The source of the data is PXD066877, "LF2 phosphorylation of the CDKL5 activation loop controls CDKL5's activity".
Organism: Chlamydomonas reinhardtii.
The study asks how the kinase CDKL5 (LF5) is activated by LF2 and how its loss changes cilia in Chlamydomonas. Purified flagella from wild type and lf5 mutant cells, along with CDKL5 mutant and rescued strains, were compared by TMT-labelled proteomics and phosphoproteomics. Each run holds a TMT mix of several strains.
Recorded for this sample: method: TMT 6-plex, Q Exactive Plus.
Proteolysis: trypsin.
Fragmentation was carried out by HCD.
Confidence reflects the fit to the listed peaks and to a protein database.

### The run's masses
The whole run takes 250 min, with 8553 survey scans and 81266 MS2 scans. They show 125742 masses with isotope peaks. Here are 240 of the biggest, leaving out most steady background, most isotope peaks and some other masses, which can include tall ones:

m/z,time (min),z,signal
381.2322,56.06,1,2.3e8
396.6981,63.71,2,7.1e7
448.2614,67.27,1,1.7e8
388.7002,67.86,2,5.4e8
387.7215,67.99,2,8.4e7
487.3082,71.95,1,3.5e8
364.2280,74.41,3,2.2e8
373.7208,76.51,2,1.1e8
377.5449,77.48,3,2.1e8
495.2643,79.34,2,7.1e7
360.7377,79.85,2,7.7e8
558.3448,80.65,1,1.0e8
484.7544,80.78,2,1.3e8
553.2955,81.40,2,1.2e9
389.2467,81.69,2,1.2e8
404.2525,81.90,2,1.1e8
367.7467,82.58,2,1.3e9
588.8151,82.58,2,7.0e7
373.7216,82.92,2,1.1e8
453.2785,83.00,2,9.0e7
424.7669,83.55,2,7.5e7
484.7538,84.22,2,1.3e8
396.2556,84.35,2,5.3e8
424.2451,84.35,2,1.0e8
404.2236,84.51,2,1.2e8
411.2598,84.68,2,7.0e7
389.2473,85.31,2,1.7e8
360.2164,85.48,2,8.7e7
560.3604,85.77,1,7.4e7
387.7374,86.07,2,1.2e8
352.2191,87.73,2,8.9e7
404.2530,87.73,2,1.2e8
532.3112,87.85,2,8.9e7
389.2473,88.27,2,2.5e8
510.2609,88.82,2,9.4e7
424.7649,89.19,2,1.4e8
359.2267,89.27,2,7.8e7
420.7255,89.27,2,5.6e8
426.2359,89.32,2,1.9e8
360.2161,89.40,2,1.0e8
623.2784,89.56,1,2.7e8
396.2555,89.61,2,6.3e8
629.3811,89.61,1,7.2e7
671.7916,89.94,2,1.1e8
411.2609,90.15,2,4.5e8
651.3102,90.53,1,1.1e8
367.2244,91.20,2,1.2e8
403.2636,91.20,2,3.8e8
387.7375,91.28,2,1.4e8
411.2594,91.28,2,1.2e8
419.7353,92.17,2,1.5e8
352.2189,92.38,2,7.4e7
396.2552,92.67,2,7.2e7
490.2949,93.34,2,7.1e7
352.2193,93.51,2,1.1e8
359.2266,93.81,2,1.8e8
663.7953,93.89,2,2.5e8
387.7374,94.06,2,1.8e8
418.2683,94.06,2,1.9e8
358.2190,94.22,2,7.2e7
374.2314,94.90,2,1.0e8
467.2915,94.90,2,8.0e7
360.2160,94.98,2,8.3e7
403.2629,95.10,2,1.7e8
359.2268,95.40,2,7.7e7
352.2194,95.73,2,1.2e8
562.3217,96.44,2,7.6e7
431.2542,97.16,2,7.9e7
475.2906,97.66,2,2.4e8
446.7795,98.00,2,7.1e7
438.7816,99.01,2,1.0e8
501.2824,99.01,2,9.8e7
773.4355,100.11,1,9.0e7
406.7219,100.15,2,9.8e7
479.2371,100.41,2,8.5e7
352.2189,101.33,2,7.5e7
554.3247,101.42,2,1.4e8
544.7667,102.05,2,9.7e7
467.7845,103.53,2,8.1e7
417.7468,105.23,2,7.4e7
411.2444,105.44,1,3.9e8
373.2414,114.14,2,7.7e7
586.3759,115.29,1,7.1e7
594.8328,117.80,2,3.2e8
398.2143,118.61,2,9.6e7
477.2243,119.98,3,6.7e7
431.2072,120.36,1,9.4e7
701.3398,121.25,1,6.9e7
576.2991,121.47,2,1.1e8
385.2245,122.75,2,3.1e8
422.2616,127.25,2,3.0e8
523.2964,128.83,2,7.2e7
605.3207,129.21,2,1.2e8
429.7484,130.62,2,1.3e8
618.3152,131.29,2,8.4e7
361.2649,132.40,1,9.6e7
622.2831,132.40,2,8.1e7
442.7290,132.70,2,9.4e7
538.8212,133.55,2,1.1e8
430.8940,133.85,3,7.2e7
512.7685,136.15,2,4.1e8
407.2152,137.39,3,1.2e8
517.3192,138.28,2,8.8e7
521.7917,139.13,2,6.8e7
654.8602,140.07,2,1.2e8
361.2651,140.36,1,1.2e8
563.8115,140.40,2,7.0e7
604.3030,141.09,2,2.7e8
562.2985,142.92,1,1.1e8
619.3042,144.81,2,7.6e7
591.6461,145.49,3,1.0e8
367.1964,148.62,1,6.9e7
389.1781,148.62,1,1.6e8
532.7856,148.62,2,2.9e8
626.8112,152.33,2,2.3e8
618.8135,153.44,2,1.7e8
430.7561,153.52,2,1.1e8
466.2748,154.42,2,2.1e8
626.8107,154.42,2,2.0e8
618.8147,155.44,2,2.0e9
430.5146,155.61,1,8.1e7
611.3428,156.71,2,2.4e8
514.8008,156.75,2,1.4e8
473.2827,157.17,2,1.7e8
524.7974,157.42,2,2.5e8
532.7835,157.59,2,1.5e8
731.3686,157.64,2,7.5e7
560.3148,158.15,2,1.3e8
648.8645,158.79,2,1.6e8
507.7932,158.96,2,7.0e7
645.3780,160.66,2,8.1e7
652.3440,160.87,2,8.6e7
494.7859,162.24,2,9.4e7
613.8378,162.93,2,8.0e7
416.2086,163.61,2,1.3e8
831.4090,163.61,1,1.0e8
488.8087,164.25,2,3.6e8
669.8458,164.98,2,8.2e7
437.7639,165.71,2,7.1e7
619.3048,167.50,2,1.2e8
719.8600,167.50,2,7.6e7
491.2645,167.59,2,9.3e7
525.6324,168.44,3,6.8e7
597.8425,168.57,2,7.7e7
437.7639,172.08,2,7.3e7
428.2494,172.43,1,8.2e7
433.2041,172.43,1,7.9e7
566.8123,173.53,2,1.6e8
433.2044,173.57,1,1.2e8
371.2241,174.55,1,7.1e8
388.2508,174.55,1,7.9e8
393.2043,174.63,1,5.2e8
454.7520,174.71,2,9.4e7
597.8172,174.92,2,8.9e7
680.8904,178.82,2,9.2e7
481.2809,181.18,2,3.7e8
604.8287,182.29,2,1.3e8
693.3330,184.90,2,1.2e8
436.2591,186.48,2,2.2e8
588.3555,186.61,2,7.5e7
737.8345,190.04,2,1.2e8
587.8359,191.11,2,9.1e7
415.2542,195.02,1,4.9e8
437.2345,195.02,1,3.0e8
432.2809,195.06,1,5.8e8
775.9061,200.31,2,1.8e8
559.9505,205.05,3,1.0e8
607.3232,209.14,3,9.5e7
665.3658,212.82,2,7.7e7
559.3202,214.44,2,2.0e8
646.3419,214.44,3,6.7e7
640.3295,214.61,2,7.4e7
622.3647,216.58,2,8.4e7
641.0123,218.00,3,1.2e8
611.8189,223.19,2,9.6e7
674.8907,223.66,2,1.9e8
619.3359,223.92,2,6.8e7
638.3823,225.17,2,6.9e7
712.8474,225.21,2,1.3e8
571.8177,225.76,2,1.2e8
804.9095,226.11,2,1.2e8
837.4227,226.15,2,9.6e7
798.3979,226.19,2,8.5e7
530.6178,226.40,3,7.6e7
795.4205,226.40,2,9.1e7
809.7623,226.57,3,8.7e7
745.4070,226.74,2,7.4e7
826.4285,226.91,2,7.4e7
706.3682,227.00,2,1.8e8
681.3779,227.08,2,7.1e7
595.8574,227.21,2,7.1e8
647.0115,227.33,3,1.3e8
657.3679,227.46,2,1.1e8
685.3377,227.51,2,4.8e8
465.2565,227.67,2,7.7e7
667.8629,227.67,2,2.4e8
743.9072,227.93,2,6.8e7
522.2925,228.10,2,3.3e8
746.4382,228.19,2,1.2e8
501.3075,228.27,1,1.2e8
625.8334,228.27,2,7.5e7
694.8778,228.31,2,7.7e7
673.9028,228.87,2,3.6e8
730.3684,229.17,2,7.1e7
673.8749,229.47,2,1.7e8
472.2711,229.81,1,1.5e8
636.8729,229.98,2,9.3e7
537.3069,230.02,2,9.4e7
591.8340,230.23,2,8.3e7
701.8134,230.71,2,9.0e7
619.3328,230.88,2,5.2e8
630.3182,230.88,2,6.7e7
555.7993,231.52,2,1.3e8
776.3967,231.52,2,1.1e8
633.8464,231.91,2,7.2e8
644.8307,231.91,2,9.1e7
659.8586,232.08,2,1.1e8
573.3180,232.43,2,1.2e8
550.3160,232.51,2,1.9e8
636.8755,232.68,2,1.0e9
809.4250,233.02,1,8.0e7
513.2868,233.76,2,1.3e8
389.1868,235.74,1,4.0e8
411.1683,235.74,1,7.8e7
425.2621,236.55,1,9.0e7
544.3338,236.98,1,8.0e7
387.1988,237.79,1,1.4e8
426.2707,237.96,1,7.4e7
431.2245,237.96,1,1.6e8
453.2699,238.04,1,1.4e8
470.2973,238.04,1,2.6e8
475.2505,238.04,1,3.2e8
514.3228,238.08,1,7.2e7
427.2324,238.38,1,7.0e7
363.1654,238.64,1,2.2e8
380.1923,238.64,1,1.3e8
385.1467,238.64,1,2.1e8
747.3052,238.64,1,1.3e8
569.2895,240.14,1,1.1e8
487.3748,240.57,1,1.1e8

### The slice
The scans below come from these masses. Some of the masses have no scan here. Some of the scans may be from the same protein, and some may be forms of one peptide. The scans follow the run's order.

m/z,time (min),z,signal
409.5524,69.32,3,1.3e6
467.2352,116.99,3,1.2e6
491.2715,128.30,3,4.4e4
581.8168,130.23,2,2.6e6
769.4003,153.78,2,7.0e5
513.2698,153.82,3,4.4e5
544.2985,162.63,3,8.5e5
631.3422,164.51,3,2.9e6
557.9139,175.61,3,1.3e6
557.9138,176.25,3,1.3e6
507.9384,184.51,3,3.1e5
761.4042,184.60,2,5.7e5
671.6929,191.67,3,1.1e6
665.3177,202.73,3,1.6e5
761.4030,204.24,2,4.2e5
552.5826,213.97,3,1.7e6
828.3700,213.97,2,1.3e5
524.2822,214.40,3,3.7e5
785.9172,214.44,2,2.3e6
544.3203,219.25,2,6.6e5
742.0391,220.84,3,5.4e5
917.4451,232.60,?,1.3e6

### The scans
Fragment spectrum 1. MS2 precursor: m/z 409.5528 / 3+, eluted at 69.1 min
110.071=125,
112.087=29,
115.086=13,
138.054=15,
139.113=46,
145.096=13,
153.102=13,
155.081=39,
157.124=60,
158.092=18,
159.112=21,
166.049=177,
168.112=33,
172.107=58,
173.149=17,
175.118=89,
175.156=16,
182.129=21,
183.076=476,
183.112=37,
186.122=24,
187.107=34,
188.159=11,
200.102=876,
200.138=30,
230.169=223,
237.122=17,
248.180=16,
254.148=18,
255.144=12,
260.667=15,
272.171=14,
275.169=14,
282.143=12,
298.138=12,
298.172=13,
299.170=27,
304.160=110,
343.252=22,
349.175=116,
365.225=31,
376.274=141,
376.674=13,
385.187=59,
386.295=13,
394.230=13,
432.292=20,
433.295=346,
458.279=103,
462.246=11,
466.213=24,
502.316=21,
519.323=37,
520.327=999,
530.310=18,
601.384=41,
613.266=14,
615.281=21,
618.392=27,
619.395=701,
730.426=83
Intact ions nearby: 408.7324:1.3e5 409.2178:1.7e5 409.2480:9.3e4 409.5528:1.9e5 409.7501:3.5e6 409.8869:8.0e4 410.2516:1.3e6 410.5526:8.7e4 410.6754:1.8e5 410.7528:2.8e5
Proposed peptides: {"[TMT6plex]-LDHGRDER": "moderate, 70%"}
Peak annotations:
- immonium H, 110.071
- immonium R-NH3, 112.087
- y1-NH3, 158.092
- y1, 175.118
- intact tag, 230.169
- b3++, 298.172
- y2, 304.160
- b1, 343.252
- y6-NH3++, 376.674
- y6++, 385.187
- b2, 458.279
- b6++, 462.246
- y5-NH3, 615.281

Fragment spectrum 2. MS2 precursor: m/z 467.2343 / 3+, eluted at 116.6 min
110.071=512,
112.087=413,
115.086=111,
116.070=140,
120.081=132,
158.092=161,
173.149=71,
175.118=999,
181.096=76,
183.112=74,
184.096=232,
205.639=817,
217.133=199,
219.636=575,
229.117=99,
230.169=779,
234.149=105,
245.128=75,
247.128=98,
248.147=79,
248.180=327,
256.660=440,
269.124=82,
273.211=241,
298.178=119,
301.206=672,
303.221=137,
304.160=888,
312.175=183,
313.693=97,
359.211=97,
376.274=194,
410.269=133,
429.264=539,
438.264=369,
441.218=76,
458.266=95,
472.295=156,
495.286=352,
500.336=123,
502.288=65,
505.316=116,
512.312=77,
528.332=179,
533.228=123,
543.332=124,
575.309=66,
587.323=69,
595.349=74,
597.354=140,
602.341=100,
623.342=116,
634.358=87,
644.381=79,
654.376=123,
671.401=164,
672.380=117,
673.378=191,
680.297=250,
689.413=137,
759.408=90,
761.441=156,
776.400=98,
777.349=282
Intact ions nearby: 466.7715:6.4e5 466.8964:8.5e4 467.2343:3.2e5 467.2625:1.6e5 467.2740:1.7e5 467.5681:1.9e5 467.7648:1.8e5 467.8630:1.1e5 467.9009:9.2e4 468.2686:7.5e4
Proposed peptides: {"[TMT6plex]-AHGQPFNDER": "very high, 99%"}
Peak annotations:
- immonium H, 110.071
- immonium R-NH3, 112.087
- immonium F, 120.081
- y1-NH3, 158.092
- y1, 175.118
- int. PF-CO, 217.133
- b2++, 219.636
- intact tag, 230.169
- int. PF, 245.128
- b3++, 248.147
- a1, 273.211
- b1, 301.206
- y2, 304.160
- b4++, 312.175
- a2, 410.269
- b2, 438.264
- b3, 495.286
- y4, 533.228
- a4, 595.349
- b4, 623.342
- y5, 680.297
- y6, 777.349

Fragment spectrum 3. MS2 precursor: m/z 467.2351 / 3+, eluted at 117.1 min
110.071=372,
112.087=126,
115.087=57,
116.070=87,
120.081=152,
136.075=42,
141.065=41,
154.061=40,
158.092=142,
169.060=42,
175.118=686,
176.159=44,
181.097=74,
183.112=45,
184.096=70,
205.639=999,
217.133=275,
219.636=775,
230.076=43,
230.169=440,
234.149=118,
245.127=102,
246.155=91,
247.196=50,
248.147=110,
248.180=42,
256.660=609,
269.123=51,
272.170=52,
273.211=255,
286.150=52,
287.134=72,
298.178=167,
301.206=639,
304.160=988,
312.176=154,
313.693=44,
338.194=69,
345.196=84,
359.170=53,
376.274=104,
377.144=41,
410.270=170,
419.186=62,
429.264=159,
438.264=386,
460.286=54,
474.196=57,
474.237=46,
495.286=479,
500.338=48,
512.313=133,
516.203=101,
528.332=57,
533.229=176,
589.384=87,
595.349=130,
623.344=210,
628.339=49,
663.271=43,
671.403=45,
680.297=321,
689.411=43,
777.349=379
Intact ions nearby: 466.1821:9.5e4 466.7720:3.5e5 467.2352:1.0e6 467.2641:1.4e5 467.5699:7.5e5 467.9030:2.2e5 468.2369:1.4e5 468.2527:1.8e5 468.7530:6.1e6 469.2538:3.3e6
Same precursor as scan 2. The peaks in common include that scan's b3++, b4, b4++, y1, y2, y4, y5 and y6.
Proposed peptides: {"[TMT6plex]-AHGQPFNDER": "very high, 99%"}
Peak annotations:
- immonium H, 110.071
- immonium R-NH3, 112.087
- immonium F, 120.081
- y1-NH3, 158.092
- y1, 175.118
- int. PF-CO, 217.133
- b2++, 219.636
- int. ND, 230.076
- intact tag, 230.169
- int. PF, 245.127
- b3++, 248.147
- a1, 273.211
- y2-H2O, 286.150
- y2-NH3, 287.134
- b1, 301.206
- y2, 304.160
- b4++, 312.176
- int. PFN, 359.170
- int. FND, 377.144
- a2, 410.270
- y3, 419.186
- b2, 438.264
- int. PFND, 474.196
- b3, 495.286
- y4-NH3, 516.203
- y4, 533.229
- a4, 595.349
- b4, 623.344
- y5-NH3, 663.271
- y5, 680.297
- y6, 777.349

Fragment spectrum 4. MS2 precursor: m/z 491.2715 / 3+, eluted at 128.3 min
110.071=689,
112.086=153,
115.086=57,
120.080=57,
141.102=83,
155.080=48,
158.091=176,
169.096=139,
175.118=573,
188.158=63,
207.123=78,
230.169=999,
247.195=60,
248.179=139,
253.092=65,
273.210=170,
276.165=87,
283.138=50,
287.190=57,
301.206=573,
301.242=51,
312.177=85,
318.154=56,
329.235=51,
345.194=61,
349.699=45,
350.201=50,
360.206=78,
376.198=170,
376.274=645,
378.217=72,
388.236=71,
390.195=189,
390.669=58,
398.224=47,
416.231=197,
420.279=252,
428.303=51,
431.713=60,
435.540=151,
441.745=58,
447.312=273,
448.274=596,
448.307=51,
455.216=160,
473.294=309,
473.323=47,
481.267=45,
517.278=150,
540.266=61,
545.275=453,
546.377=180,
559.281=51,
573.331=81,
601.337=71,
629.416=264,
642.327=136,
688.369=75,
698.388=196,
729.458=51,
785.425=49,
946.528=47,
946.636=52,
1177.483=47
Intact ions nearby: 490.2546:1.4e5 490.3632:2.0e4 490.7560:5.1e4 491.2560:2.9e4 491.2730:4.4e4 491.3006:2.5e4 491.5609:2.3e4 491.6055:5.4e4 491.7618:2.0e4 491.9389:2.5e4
Proposed peptides: {"[TMT6plex]-GEEPHM[Oxidation]VAK[TMT6plex]": "high, 95%"}
Peak annotations:
- immonium H, 110.071
- intact tag, 230.169
- b1, 287.190
- y1, 376.274
- a2, 388.236
- b5++, 390.195
- b2-H2O, 398.224
- b2, 416.231
- y2, 447.312
- a3, 517.278
- b3, 545.275
- y3, 546.377
- y4-CH4SO, 629.416
- b4, 642.327

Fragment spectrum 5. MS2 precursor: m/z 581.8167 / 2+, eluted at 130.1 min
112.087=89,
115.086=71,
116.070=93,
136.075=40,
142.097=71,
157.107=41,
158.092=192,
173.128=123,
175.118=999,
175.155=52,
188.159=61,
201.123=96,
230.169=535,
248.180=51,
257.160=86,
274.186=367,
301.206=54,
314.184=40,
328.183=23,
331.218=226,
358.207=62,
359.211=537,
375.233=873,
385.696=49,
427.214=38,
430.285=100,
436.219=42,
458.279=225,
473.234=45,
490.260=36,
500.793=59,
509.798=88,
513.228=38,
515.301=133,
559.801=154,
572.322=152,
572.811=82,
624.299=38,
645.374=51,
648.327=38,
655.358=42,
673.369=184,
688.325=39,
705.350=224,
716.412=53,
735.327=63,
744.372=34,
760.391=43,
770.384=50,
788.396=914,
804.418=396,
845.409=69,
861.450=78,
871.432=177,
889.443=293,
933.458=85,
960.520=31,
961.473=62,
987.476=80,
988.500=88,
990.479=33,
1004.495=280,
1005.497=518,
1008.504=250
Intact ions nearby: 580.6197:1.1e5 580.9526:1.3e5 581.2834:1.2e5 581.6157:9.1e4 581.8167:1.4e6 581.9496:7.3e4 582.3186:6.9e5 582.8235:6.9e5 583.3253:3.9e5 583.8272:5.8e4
Proposed peptides: {"[TMT6plex]-EVGGTDTVR": "very high, 99%"}
Peak annotations:
- immonium R-NH3, 112.087
- y1-H2O, 157.107
- y1-NH3, 158.092
- int. TV-CO, 173.128
- y1, 175.118
- int. TV, 201.123
- intact tag, 230.169
- y2-NH3, 257.160
- y2, 274.186
- a1, 331.218
- y3-NH3, 358.207
- b1, 359.211
- y3, 375.233
- a2, 430.285
- b2, 458.279
- y4-NH3, 473.234
- y4, 490.260
- b3, 515.301
- b4, 572.322
- prec-H2O++, 572.811
- a5, 645.374
- y6, 648.327
- b5-H2O, 655.358
- b5, 673.369
- y7-NH3, 688.325
- y7, 705.350
- b6-H2O, 770.384
- b6, 788.396
- y8, 804.418
- a7, 861.450
- b7-H2O, 871.432
- b7, 889.443

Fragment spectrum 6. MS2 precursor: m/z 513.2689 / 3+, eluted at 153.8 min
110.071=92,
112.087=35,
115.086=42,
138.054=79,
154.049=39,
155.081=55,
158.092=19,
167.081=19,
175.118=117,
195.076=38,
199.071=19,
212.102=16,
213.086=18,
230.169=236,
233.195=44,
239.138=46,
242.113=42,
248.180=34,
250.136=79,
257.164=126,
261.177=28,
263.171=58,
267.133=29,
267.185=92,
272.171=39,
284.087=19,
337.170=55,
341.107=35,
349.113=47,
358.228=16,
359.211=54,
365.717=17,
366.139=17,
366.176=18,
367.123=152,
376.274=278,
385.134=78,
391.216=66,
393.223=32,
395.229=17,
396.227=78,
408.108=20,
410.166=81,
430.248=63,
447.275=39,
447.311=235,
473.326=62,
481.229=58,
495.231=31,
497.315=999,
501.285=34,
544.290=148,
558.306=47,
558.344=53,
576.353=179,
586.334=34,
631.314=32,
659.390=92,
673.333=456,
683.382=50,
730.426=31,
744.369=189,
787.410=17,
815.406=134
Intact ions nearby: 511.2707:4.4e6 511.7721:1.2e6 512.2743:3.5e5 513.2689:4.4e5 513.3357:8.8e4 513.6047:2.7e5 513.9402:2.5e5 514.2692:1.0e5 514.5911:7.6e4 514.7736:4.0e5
Proposed peptides: {"[TMT6plex]-EAQDAAM[Oxidation]EAK[TMT6plex]": "very high, 99%"}
Peak annotations:
- intact tag, 230.169
- b1, 359.211
- y1, 376.274
- b2, 430.248
- y2, 447.311
- b3, 558.306
- y3-H2O, 558.344
- y3, 576.353
- y4-CH4SO, 659.390
- b4, 673.333
- y5-CH4SO, 730.426
- b5, 744.369
- a6, 787.410
- b6, 815.406

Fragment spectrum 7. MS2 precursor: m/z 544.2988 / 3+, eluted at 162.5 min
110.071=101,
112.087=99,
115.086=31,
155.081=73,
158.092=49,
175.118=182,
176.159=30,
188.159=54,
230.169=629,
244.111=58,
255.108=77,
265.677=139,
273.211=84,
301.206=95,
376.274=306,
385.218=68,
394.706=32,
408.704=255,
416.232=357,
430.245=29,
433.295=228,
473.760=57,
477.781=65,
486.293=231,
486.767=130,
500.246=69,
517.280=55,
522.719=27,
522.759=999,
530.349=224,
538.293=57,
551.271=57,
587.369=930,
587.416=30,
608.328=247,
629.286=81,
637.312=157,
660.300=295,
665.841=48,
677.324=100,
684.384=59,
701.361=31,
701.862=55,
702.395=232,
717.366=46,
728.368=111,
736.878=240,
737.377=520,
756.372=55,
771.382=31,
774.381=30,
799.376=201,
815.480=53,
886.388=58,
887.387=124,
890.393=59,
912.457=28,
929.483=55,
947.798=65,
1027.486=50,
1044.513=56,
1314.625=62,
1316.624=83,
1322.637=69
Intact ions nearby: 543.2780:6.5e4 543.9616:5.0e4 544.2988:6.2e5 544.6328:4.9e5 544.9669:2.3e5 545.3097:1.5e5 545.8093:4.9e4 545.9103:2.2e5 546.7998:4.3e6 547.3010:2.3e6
Proposed peptides: {"[TMT6plex]-ADEDRIDGPGK[TMT6plex]": "very high, 99%"}
Peak annotations:
- immonium R-NH3, 112.087
- int. GP, 155.081
- intact tag, 230.169
- y3++, 265.677
- a1, 273.211
- b1, 301.206
- y1, 376.274
- int. DRI, 385.218
- b5++, 408.704
- b2, 416.232
- y2, 433.295
- y7-NH3++, 477.781
- y7++, 486.293
- int. DRID, 500.246
- a3, 517.280
- b7++, 522.759
- y3, 530.349
- prec-H2O+++, 538.293
- b8++, 551.271
- y4, 587.369
- y9++, 608.328
- b4, 660.300
- y10++, 665.841
- y5-H2O, 684.384
- y5, 702.395
- b5-NH3, 799.376
- y6, 815.480
- b6-NH3, 912.457
- b6, 929.483
- b7-NH3, 1027.486
- b7, 1044.513

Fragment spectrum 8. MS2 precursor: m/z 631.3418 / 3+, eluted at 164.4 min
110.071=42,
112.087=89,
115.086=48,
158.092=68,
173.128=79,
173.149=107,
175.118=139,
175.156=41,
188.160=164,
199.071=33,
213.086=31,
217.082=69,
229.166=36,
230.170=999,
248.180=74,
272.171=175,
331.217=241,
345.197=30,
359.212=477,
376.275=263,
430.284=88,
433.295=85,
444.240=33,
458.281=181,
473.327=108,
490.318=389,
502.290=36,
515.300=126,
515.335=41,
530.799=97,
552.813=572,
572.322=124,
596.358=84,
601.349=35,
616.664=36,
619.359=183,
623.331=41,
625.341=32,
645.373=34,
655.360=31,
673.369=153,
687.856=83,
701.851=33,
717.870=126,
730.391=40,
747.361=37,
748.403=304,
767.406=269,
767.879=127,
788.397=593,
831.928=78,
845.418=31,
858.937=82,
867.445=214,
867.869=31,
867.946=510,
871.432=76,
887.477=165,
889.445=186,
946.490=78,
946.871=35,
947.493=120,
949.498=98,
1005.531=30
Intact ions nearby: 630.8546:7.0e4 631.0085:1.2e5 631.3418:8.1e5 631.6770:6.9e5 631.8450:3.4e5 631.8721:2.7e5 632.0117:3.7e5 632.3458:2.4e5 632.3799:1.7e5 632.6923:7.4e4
Compared with scan 5, the neutral mass is about 729.38 Da heavier. Recurring here: that scan's b1, b2, b3, b4, b5, b6 and b7.
Proposed peptides: {"[TMT6plex]-EVGGTDTVREEGGK[TMT6plex]": "very high, 99%"}
Peak annotations:
- immonium R-NH3, 112.087
- int. TD-H2O, 199.071
- int. TD, 217.082
- intact tag, 230.170
- a1, 331.217
- b1, 359.212
- y1, 376.275
- a2, 430.284
- y2, 433.295
- y6-NH3++, 444.240
- b2, 458.281
- y3, 490.318
- y7++, 502.290
- b3, 515.300
- y8++, 552.813
- b4, 572.322
- y4-H2O, 601.349
- y4, 619.359
- prec-H2O+++, 625.341
- a5, 645.373
- b5-H2O, 655.360
- b5, 673.369
- b11++, 701.851
- y12++, 717.870
- y5-H2O, 730.391
- y5, 748.403
- y13++, 767.406
- b6, 788.397
- b7-H2O, 871.432
- y6-NH3, 887.477
- b7, 889.445

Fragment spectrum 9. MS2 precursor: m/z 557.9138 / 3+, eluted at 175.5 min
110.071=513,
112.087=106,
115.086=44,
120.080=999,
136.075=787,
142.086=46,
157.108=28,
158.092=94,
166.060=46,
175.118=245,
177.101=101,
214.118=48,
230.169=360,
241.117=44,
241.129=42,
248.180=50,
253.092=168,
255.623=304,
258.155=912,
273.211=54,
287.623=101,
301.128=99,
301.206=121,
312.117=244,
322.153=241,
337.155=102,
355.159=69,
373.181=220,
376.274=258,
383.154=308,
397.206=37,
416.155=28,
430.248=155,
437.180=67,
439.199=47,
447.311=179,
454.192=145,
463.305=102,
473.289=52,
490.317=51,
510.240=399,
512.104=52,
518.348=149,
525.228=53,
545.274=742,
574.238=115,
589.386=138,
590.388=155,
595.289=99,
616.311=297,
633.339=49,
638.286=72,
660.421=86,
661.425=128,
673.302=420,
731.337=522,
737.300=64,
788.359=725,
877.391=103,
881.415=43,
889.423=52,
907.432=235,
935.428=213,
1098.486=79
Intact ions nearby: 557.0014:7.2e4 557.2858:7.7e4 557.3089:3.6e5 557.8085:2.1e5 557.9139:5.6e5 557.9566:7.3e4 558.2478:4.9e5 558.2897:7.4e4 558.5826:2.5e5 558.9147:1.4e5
Proposed peptides: {"[TMT6plex]-AEDADGFYHDM[Oxidation]R": "very high, 99%"}
Peak annotations:
- immonium H, 110.071
- immonium R-NH3, 112.087
- immonium F, 120.080
- immonium Y, 136.075
- y1-H2O, 157.108
- y1-NH3, 158.092
- y1, 175.118
- intact tag, 230.169
- int. HD, 253.092
- y4-CH4SO++, 255.623
- y2-CH4SO, 258.155
- a1, 273.211
- y4++, 287.623
- int. YH, 301.128
- b1, 301.206
- y2, 322.153
- y3-CH4SO, 373.181
- int. YHD, 416.155
- b2, 430.248
- y3, 437.180
- y4-CH4SO, 510.240
- b3, 545.274
- y4, 574.238
- b4, 616.311
- y5-CH4SO, 673.302
- b5, 731.337
- y5, 737.300
- b6, 788.359
- y7-CH4SO, 877.391
- a7, 907.432
- b7, 935.428
- b8, 1098.486

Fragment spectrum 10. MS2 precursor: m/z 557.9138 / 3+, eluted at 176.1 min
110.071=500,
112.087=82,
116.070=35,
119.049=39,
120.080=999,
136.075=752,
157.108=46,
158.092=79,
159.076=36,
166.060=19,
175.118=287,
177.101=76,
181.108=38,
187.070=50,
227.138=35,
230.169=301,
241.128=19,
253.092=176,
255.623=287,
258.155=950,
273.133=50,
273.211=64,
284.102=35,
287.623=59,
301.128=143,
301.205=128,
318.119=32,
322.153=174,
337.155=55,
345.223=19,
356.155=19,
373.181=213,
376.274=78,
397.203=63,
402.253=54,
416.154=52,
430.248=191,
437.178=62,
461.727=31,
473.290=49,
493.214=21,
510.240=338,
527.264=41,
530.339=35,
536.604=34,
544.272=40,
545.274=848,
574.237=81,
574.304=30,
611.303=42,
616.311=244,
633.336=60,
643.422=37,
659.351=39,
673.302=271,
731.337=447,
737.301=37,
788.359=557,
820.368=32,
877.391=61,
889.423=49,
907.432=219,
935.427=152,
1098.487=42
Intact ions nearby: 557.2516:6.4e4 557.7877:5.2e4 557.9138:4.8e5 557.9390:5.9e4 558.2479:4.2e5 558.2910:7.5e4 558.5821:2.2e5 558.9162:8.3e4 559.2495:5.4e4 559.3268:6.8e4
Same precursor as scan 9. Recurring here: that scan's b7, b8, y1, y2, y3, y4, y4++ and y5.
Proposed peptides: {"[TMT6plex]-AEDADGFYHDM[Oxidation]R": "very high, 99%"}
Peak annotations:
- immonium H, 110.071
- immonium R-NH3, 112.087
- immonium F, 120.080
- immonium Y, 136.075
- y1-H2O, 157.108
- y1-NH3, 158.092
- int. DA-CO, 159.076
- y1, 175.118
- int. DA, 187.070
- intact tag, 230.169
- int. HD, 253.092
- y4-CH4SO++, 255.623
- y2-CH4SO, 258.155
- int. YH-CO, 273.133
- a1, 273.211
- y4++, 287.623
- int. YH, 301.128
- b1, 301.205
- y2, 322.153
- y3-CH4SO, 373.181
- a2, 402.253
- int. YHD, 416.154
- b2, 430.248
- y3, 437.178
- y4-CH4SO, 510.240
- b3-H2O, 527.264
- b3, 545.274
- y4, 574.237
- b4, 616.311
- y5-CH4SO, 673.302
- b5, 731.337
- y5, 737.301
- b6, 788.359
- y6-CH4SO, 820.368
- y7-CH4SO, 877.391
- a7, 907.432
- b7, 935.427
- b8, 1098.487

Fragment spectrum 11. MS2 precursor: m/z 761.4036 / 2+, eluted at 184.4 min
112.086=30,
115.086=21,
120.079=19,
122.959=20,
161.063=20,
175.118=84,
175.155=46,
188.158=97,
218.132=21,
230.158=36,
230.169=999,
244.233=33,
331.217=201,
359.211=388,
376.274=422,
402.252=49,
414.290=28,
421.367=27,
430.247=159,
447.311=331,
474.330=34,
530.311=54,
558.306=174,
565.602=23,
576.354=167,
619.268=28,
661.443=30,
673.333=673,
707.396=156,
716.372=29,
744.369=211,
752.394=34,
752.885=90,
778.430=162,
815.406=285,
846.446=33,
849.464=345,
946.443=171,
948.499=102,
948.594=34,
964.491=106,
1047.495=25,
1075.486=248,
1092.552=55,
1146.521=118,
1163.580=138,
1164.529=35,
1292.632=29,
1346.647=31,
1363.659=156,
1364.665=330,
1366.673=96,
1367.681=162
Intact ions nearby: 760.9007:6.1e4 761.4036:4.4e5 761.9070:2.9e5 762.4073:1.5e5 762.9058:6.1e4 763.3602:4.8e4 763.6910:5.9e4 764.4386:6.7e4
Against scan 6, this peptide measures about 15.99 Da lighter. Shared peaks include that scan's b2, b3, b4, b5, b6, y1, y2 and y3.
Proposed peptides: {"[TMT6plex]-EAQDAAMEAK[TMT6plex]": "very high, 99%"}
Peak annotations:
- intact tag, 230.169
- a1, 331.217
- b1, 359.211
- y1, 376.274
- a2, 402.252
- b2, 430.247
- y2, 447.311
- a3, 530.311
- b3, 558.306
- y3, 576.354
- b4, 673.333
- y4, 707.396
- a5, 716.372
- b5, 744.369
- prec-H2O++, 752.394
- prec-NH3++, 752.885
- y5, 778.430
- b6, 815.406
- y6, 849.464
- b7, 946.443
- y7, 964.491
- a8, 1047.495
- b8, 1075.486
- y8, 1092.552
- b9, 1146.521
- y9, 1163.580

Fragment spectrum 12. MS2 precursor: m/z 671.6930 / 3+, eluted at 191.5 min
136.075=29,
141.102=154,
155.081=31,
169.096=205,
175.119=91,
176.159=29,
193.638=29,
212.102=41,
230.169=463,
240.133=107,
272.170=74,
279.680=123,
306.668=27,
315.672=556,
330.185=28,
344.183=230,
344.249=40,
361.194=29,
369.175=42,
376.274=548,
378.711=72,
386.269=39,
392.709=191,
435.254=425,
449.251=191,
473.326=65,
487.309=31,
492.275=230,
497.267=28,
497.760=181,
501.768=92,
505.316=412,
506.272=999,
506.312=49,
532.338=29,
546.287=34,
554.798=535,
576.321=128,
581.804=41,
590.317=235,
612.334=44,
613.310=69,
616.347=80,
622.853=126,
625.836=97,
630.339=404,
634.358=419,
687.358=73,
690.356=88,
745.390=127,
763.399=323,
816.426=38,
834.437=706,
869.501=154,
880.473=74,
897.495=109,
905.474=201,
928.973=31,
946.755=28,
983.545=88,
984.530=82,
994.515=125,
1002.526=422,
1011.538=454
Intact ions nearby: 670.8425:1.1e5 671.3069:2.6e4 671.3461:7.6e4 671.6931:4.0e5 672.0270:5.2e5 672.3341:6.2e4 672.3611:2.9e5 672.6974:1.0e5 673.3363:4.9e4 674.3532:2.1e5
Proposed peptides: {"[TMT6plex]-REDGPLNPAAEEEK[TMT6plex]": "very high, 99%"}
Peak annotations:
- int. PA-CO, 141.102
- int. GP, 155.081
- int. PA, 169.096
- b1++, 193.638
- int. NP, 212.102
- intact tag, 230.169
- int. PAA, 240.133
- b3-H2O++, 306.668
- b3++, 315.672
- b4++, 344.183
- int. PAAE, 369.175
- y1, 376.274
- b1, 386.269
- b5++, 392.709
- b6++, 449.251
- y2-H2O, 487.309
- b7-H2O++, 497.267
- b7-NH3++, 497.760
- y7++, 501.768
- y2, 505.316
- b7++, 506.272
- b8-NH3++, 546.287
- b8++, 554.798
- b9-NH3++, 581.804
- b9++, 590.317
- b3-NH3, 613.310
- y3-H2O, 616.347
- b10++, 625.836
- b3, 630.339
- y3, 634.358
- b4, 687.358
- b11++, 690.356
- y4-H2O, 745.390
- y4, 763.399
- y5-H2O, 816.426
- y5, 834.437
- a6, 869.501
- b6-NH3, 880.473
- b6, 897.495
- y6, 905.474
- a7, 983.545
- b7-NH3, 994.515
- y7, 1002.526
- b7, 1011.538

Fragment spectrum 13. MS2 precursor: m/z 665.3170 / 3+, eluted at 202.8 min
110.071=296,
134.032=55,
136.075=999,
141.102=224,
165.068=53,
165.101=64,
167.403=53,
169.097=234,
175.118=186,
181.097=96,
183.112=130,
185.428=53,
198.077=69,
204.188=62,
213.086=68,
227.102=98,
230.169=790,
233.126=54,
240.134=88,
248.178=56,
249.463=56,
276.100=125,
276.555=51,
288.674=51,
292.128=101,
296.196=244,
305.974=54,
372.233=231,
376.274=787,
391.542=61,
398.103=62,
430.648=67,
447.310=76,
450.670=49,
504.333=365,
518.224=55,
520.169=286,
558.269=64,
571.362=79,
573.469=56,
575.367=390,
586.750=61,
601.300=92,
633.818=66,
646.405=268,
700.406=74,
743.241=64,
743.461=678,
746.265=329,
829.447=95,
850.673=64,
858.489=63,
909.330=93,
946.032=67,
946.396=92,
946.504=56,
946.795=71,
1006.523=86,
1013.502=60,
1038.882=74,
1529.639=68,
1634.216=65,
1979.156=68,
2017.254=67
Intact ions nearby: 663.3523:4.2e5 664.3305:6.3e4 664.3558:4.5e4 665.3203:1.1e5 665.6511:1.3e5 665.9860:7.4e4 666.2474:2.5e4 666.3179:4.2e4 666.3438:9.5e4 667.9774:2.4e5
Proposed peptides: {"M[Oxidation]QEDPEYQVDPAAQK[TMT6plex]": "very high, 99%"}
Peak annotations:
- immonium Y, 136.075
- int. PA-CO, 141.102
- int. PA, 169.097
- int. DP, 213.086
- int. PE, 227.102
- intact tag, 230.169
- int. PAA, 240.134
- b2, 276.100
- int. YQ, 292.128
- y5++, 372.233
- y1, 376.274
- y2, 504.333
- int. PEYQ, 518.224
- b4, 520.169
- y3, 575.367
- y4, 646.405
- y5, 743.461
- b6, 746.265
- y6, 858.489
- b7, 909.330

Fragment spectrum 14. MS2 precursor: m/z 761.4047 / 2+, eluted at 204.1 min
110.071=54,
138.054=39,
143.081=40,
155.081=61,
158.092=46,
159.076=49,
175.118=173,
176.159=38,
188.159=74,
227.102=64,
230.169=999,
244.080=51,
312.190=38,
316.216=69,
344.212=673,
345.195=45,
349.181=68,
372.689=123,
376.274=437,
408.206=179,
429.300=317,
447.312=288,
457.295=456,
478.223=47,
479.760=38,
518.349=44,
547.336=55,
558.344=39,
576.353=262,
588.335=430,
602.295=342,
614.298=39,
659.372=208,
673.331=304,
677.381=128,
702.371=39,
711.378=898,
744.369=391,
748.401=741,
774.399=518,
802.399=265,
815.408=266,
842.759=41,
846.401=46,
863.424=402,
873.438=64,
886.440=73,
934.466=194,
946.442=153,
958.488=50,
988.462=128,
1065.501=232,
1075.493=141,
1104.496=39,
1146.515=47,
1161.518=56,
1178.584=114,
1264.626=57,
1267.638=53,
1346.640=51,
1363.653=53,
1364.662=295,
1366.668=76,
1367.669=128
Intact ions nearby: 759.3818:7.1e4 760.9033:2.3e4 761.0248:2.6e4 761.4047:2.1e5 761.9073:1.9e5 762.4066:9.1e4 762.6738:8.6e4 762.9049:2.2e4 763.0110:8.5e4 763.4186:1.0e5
Same precursor as scan 11, but 20 min later. Shared peaks include that scan's b5, b6, b7, b8, b9, y1, y2 and y3.
Proposed peptides: {"[TMT6plex]-EAQDAAMEAK[TMT6plex]": "very high, 98%"}
Peak annotations:
- intact tag, 230.169
- y1, 376.274
- y2-H2O, 429.300
- y2, 447.312
- y3-H2O, 558.344
- y3, 576.353
- b4, 673.331
- b5, 744.369
- b6, 815.408
- b7, 946.442
- b8, 1075.493
- b9, 1146.515

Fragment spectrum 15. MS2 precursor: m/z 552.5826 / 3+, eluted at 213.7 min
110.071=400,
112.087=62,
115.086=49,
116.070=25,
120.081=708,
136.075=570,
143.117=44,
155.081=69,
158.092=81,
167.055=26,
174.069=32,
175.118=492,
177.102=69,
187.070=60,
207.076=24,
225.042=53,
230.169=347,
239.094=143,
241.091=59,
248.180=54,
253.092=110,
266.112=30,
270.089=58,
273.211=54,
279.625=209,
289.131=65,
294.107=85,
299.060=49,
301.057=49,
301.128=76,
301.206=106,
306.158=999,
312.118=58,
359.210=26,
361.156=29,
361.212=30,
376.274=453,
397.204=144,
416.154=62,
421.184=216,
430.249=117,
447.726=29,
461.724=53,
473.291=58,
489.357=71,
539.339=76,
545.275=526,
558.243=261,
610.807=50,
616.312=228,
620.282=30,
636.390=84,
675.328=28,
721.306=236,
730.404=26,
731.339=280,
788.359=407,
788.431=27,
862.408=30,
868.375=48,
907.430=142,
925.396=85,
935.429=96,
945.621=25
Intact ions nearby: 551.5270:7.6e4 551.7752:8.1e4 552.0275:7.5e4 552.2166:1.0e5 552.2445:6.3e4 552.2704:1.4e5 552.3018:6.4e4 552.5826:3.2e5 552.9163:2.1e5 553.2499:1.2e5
Against scan 9, the neutral mass is about 15.99 Da lighter. Shared peaks include scan 9's b1, b2, b3, b4, b5, b6, b7 and y1. Shifted by that mass, divided by the ion's charge: scan 9's y2 to 306.158, y3 to 421.184, y4 to 558.243, y4++ to 279.625, y5 to 721.306.
Proposed peptides: {"[TMT6plex]-AEDADGFYHDMR": "very high, 99%"}
Peak annotations:
- immonium H, 110.071
- immonium R-NH3, 112.087
- immonium F, 120.081
- immonium Y, 136.075
- y1-NH3, 158.092
- y1, 175.118
- int. DA, 187.070
- intact tag, 230.169
- int. HD, 253.092
- a1, 273.211
- y4++, 279.625
- y2-NH3, 289.131
- int. YH, 301.128
- b1, 301.206
- y2, 306.158
- y5++, 361.156
- int. YHD, 416.154
- y3, 421.184
- b2, 430.249
- b3, 545.275
- y4, 558.243
- b4, 616.312
- y5, 721.306
- b5, 731.339
- b6, 788.359
- y6, 868.375
- a7, 907.430
- y7, 925.396
- b7, 935.429

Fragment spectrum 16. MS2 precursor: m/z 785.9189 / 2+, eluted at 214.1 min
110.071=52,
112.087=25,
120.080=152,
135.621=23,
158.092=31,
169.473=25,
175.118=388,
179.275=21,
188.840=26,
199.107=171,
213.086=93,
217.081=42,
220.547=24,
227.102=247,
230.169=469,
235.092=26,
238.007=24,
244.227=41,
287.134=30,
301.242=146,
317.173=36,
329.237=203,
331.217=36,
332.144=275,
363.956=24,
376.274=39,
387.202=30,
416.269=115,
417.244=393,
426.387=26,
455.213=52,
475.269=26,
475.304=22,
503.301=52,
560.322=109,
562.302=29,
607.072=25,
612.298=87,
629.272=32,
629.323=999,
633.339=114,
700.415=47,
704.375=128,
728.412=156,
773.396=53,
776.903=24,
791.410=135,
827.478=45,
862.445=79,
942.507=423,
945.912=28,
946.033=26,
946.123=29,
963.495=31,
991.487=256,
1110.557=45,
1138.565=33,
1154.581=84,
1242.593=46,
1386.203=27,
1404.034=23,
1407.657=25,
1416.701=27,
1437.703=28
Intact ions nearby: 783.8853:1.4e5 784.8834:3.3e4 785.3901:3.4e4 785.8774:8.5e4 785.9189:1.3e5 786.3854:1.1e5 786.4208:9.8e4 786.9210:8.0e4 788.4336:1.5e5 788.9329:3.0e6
Proposed peptides: {"[TMT6plex]-VSSGPAVDPDLER": "very high, 99%"}
Peak annotations:
- immonium R-NH3, 112.087
- y1-NH3, 158.092
- y1, 175.118
- int. DP, 213.086
- intact tag, 230.169
- y2-NH3, 287.134
- a1, 301.242
- b1, 329.237
- b2, 416.269
- y3, 417.244
- int. PDLE, 455.213
- a3, 475.304
- b3, 503.301
- b4, 560.322
- y5-NH3, 612.298
- y5, 629.323
- a6, 700.415
- b6, 728.412
- prec-H2O++, 776.903
- b7, 827.478
- b8, 942.507
- b10, 1154.581
- y12, 1242.593

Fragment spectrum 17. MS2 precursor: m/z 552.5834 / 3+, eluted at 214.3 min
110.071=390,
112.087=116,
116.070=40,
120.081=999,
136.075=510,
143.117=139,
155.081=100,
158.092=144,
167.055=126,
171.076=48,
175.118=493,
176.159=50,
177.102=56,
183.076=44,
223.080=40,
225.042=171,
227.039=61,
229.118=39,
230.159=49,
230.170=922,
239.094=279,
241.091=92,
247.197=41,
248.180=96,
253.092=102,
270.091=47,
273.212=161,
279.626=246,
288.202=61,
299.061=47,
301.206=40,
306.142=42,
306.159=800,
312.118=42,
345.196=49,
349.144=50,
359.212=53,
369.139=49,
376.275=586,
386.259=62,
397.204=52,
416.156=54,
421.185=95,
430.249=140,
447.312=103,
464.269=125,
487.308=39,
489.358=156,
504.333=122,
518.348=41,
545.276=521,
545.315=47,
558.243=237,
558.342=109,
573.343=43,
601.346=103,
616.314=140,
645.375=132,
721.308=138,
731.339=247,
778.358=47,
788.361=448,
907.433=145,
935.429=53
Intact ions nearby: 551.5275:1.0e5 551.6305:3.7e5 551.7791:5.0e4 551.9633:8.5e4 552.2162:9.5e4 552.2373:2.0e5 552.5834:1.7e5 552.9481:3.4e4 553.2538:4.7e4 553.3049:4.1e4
Same precursor as scan 15. The peaks in common include scan 15's b6, b7, y1, y2, y3, y4, y4++ and y5.
Proposed peptides: {"[TMT6plex]-AEDADGFYHDMR": "very high, 99%"}
Peak annotations:
- immonium H, 110.071
- immonium R-NH3, 112.087
- immonium F, 120.081
- immonium Y, 136.075
- y1-NH3, 158.092
- y1, 175.118
- intact tag, 230.170
- int. HD, 253.092
- a1, 273.212
- y4++, 279.626
- b1, 301.206
- y2, 306.159
- int. YHD, 416.156
- y3, 421.185
- b2, 430.249
- b3, 545.276
- y4, 558.243
- b4, 616.314
- y5, 721.308
- b5, 731.339
- b6, 788.361
- a7, 907.433
- b7, 935.429

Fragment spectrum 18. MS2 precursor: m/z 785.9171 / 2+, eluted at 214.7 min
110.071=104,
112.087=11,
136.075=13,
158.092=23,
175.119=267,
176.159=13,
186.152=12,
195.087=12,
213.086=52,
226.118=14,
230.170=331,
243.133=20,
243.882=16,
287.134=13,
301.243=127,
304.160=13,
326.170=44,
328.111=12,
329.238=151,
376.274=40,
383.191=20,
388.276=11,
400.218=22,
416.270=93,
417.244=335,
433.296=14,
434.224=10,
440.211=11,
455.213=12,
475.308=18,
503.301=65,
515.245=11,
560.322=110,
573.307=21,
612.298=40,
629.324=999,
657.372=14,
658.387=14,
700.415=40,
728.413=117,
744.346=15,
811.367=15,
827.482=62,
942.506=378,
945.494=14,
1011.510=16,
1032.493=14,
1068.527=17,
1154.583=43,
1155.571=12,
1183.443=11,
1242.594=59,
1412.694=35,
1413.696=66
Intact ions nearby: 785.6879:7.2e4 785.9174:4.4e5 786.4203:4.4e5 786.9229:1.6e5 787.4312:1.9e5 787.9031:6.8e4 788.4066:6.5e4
Same precursor as scan 16. Recurring here: scan 16's b6, b7, b8, b10, y1, y3, y5 and y12.
Proposed peptides: {"[TMT6plex]-VSSGPAVDPDLER": "very high, 99%"}
Peak annotations:
- immonium R-NH3, 112.087
- y1-NH3, 158.092
- y1, 175.119
- int. DP, 213.086
- int. GPA, 226.118
- intact tag, 230.170
- int. LE, 243.133
- y2-NH3, 287.134
- a1, 301.243
- y2, 304.160
- int. PDL, 326.170
- int. DPD, 328.111
- b1, 329.238
- int. PAVD, 383.191
- a2, 388.276
- y3-NH3, 400.218
- b2, 416.270
- y3, 417.244
- int. PDLE, 455.213
- a3, 475.308
- b3, 503.301
- y4-NH3, 515.245
- b4, 560.322
- y5-NH3, 612.298
- y5, 629.324
- b5, 657.372
- a6, 700.415
- b6, 728.413
- y6, 744.346
- b7, 827.482
- b8, 942.506
- y9, 1011.510
- y10, 1068.527
- b10, 1154.583
- y11, 1155.571
- y12, 1242.594

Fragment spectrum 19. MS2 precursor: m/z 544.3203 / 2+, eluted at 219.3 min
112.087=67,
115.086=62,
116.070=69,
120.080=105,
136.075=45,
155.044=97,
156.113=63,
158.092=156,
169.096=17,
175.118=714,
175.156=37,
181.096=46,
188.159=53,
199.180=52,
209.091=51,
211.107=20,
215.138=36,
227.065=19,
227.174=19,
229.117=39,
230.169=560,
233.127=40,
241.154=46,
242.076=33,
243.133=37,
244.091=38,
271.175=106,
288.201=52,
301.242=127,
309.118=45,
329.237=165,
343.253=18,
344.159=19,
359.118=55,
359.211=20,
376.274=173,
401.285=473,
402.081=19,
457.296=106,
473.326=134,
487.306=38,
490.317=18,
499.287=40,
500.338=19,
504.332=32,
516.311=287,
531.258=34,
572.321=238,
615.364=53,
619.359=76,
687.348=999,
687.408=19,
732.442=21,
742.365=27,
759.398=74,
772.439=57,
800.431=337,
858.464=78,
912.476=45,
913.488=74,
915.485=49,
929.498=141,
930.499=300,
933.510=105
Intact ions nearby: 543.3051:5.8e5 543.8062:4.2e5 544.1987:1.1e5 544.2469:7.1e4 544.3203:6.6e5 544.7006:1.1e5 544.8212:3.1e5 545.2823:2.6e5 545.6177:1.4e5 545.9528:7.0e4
Proposed peptides: {"[TMT6plex]-VQDDLLR": "very high, 99%"}
Peak annotations:
- immonium R-NH3, 112.087
- y1-NH3, 158.092
- y1, 175.118
- int. LL-CO, 199.180
- int. LL, 227.174
- int. DL, 229.117
- intact tag, 230.169
- int. QD, 244.091
- y2-NH3, 271.175
- y2, 288.201
- a1, 301.242
- b1, 329.237
- int. QDD, 359.118
- y3, 401.285
- b2, 457.296
- y4-NH3, 499.287
- y4, 516.311
- b3, 572.321
- b4, 687.348
- y6-NH3, 742.365
- y6, 759.398
- a5, 772.439
- b5, 800.431

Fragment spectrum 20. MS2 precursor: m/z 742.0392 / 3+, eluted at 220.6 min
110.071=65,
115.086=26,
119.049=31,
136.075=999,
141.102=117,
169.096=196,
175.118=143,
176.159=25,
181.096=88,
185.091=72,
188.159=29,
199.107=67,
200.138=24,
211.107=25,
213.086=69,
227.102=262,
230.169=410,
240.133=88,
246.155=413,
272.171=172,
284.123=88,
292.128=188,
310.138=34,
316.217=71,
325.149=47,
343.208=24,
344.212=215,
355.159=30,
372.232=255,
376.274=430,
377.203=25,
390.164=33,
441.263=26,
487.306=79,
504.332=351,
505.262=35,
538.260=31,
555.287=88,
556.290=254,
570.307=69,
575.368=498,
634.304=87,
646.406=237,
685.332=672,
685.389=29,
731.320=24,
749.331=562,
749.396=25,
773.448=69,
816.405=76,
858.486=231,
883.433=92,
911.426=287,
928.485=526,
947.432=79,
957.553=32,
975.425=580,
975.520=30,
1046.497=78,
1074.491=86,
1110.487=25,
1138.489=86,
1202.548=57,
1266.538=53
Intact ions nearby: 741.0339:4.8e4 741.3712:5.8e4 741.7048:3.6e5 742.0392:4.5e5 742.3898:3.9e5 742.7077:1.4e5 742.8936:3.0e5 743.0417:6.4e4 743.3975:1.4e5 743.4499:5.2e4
Proposed peptides: {"[TMT6plex]-M[Oxidation]QEDPEYQVDPAAQK[TMT6plex] picked at isotope +1": "very high, 99%"}
Peak annotations:
- immonium Y, 136.075
- int. PA-CO, 141.102
- int. PA, 169.096
- int. DP-CO, 185.091
- int. PE-CO, 199.107
- int. DP, 213.086
- int. PE, 227.102
- intact tag, 230.169
- int. PAA, 240.133
- int. DPA, 284.123
- int. YQ, 292.128
- int. DPAA, 355.159
- y5++, 372.232
- y1, 376.274
- b1, 377.203
- int. PEY, 390.164
- b2-CH4SO, 441.263
- y2-NH3, 487.306
- y2, 504.332
- b2, 505.262
- b3-CH4SO, 570.307
- y3, 575.368
- b3, 634.304
- y4, 646.406
- b4-CH4SO, 685.332
- b4-H2O, 731.320
- b4, 749.331
- y6, 858.486
- b6-CH4SO, 911.426
- a6, 947.432
- y7, 957.553
- b6, 975.425
- b7-CH4SO, 1074.491
- a7, 1110.487
- b7, 1138.489
- b8-CH4SO, 1202.548
- b8, 1266.538

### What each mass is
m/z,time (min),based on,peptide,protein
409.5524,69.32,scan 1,[TMT6plex]-LDHGRDER (uncertain),"EML-like second beta-propeller domain-containing protein (A0A2K3DR49), if the peptide is right"
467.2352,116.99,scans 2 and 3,[TMT6plex]-AHGQPFNDER,EML-like second beta-propeller domain-containing protein (A0A2K3DR49)
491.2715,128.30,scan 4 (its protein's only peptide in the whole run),[TMT6plex]-GEEPHM[Oxidation]VAK[TMT6plex],Flagellar associated protein (A0A2K3DPK4) (rests on one peptide)
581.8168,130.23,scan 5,[TMT6plex]-EVGGTDTVR,EML-like second beta-propeller domain-containing protein (A0A2K3DR49)
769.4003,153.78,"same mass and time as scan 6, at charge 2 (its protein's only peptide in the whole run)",[TMT6plex]-EAQDAAM[Oxidation]EAK[TMT6plex],Ubiquitin carboxyl-terminal hydrolase (A0A2K3CQM1) (rests on one peptide)
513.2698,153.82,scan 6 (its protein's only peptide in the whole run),[TMT6plex]-EAQDAAM[Oxidation]EAK[TMT6plex],Ubiquitin carboxyl-terminal hydrolase (A0A2K3CQM1) (rests on one peptide)
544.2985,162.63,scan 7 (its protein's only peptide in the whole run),[TMT6plex]-ADEDRIDGPGK[TMT6plex],Uncharacterized protein (A8JIF2) (rests on one peptide)
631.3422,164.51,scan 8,[TMT6plex]-EVGGTDTVREEGGK[TMT6plex],EML-like second beta-propeller domain-containing protein (A0A2K3DR49)
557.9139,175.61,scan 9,[TMT6plex]-AEDADGFYHDM[Oxidation]R,EML-like second beta-propeller domain-containing protein (A0A2K3DR49)
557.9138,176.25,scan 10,[TMT6plex]-AEDADGFYHDM[Oxidation]R,EML-like second beta-propeller domain-containing protein (A0A2K3DR49)
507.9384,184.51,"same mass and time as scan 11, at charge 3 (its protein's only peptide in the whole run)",[TMT6plex]-EAQDAAMEAK[TMT6plex],Ubiquitin carboxyl-terminal hydrolase (A0A2K3CQM1) (rests on one peptide)
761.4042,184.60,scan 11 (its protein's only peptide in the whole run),[TMT6plex]-EAQDAAMEAK[TMT6plex],Ubiquitin carboxyl-terminal hydrolase (A0A2K3CQM1) (rests on one peptide)
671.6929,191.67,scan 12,[TMT6plex]-REDGPLNPAAEEEK[TMT6plex],EML-like second beta-propeller domain-containing protein (A0A2K3DR49)
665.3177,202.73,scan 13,M[Oxidation]QEDPEYQVDPAAQK[TMT6plex],EML-like second beta-propeller domain-containing protein (A0A2K3DR49)
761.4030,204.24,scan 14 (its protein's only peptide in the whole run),[TMT6plex]-EAQDAAMEAK[TMT6plex],Ubiquitin carboxyl-terminal hydrolase (A0A2K3CQM1) (rests on one peptide)
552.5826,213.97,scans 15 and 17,[TMT6plex]-AEDADGFYHDMR,EML-like second beta-propeller domain-containing protein (A0A2K3DR49)
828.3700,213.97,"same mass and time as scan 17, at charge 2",[TMT6plex]-AEDADGFYHDMR,EML-like second beta-propeller domain-containing protein (A0A2K3DR49)
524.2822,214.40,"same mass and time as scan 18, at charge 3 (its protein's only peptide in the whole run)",[TMT6plex]-VSSGPAVDPDLER,RWD domain-containing protein (A0A2K3DZN2) (rests on one peptide)
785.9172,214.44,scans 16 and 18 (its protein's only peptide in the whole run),[TMT6plex]-VSSGPAVDPDLER,RWD domain-containing protein (A0A2K3DZN2) (rests on one peptide)
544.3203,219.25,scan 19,[TMT6plex]-VQDDLLR,EML-like second beta-propeller domain-containing protein (A0A2K3DR49)
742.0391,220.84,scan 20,[TMT6plex]-M[Oxidation]QEDPEYQVDPAAQK[TMT6plex] picked at isotope +1,EML-like second beta-propeller domain-containing protein (A0A2K3DR49)
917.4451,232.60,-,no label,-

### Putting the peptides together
- Scans 2, 3, 5, 8, 9, 10, 12, 13, 15, 17, 19 and 20: 7 peptides of EML-like second beta-propeller domain-containing protein (CHLRE_06g303400v5, A0A2K3DR49). These scans cover residues 114-120, 134-143, 535-548, 751-765, 834-845 and 849-862 of its 1749 residues. Scan 1 may belong here too.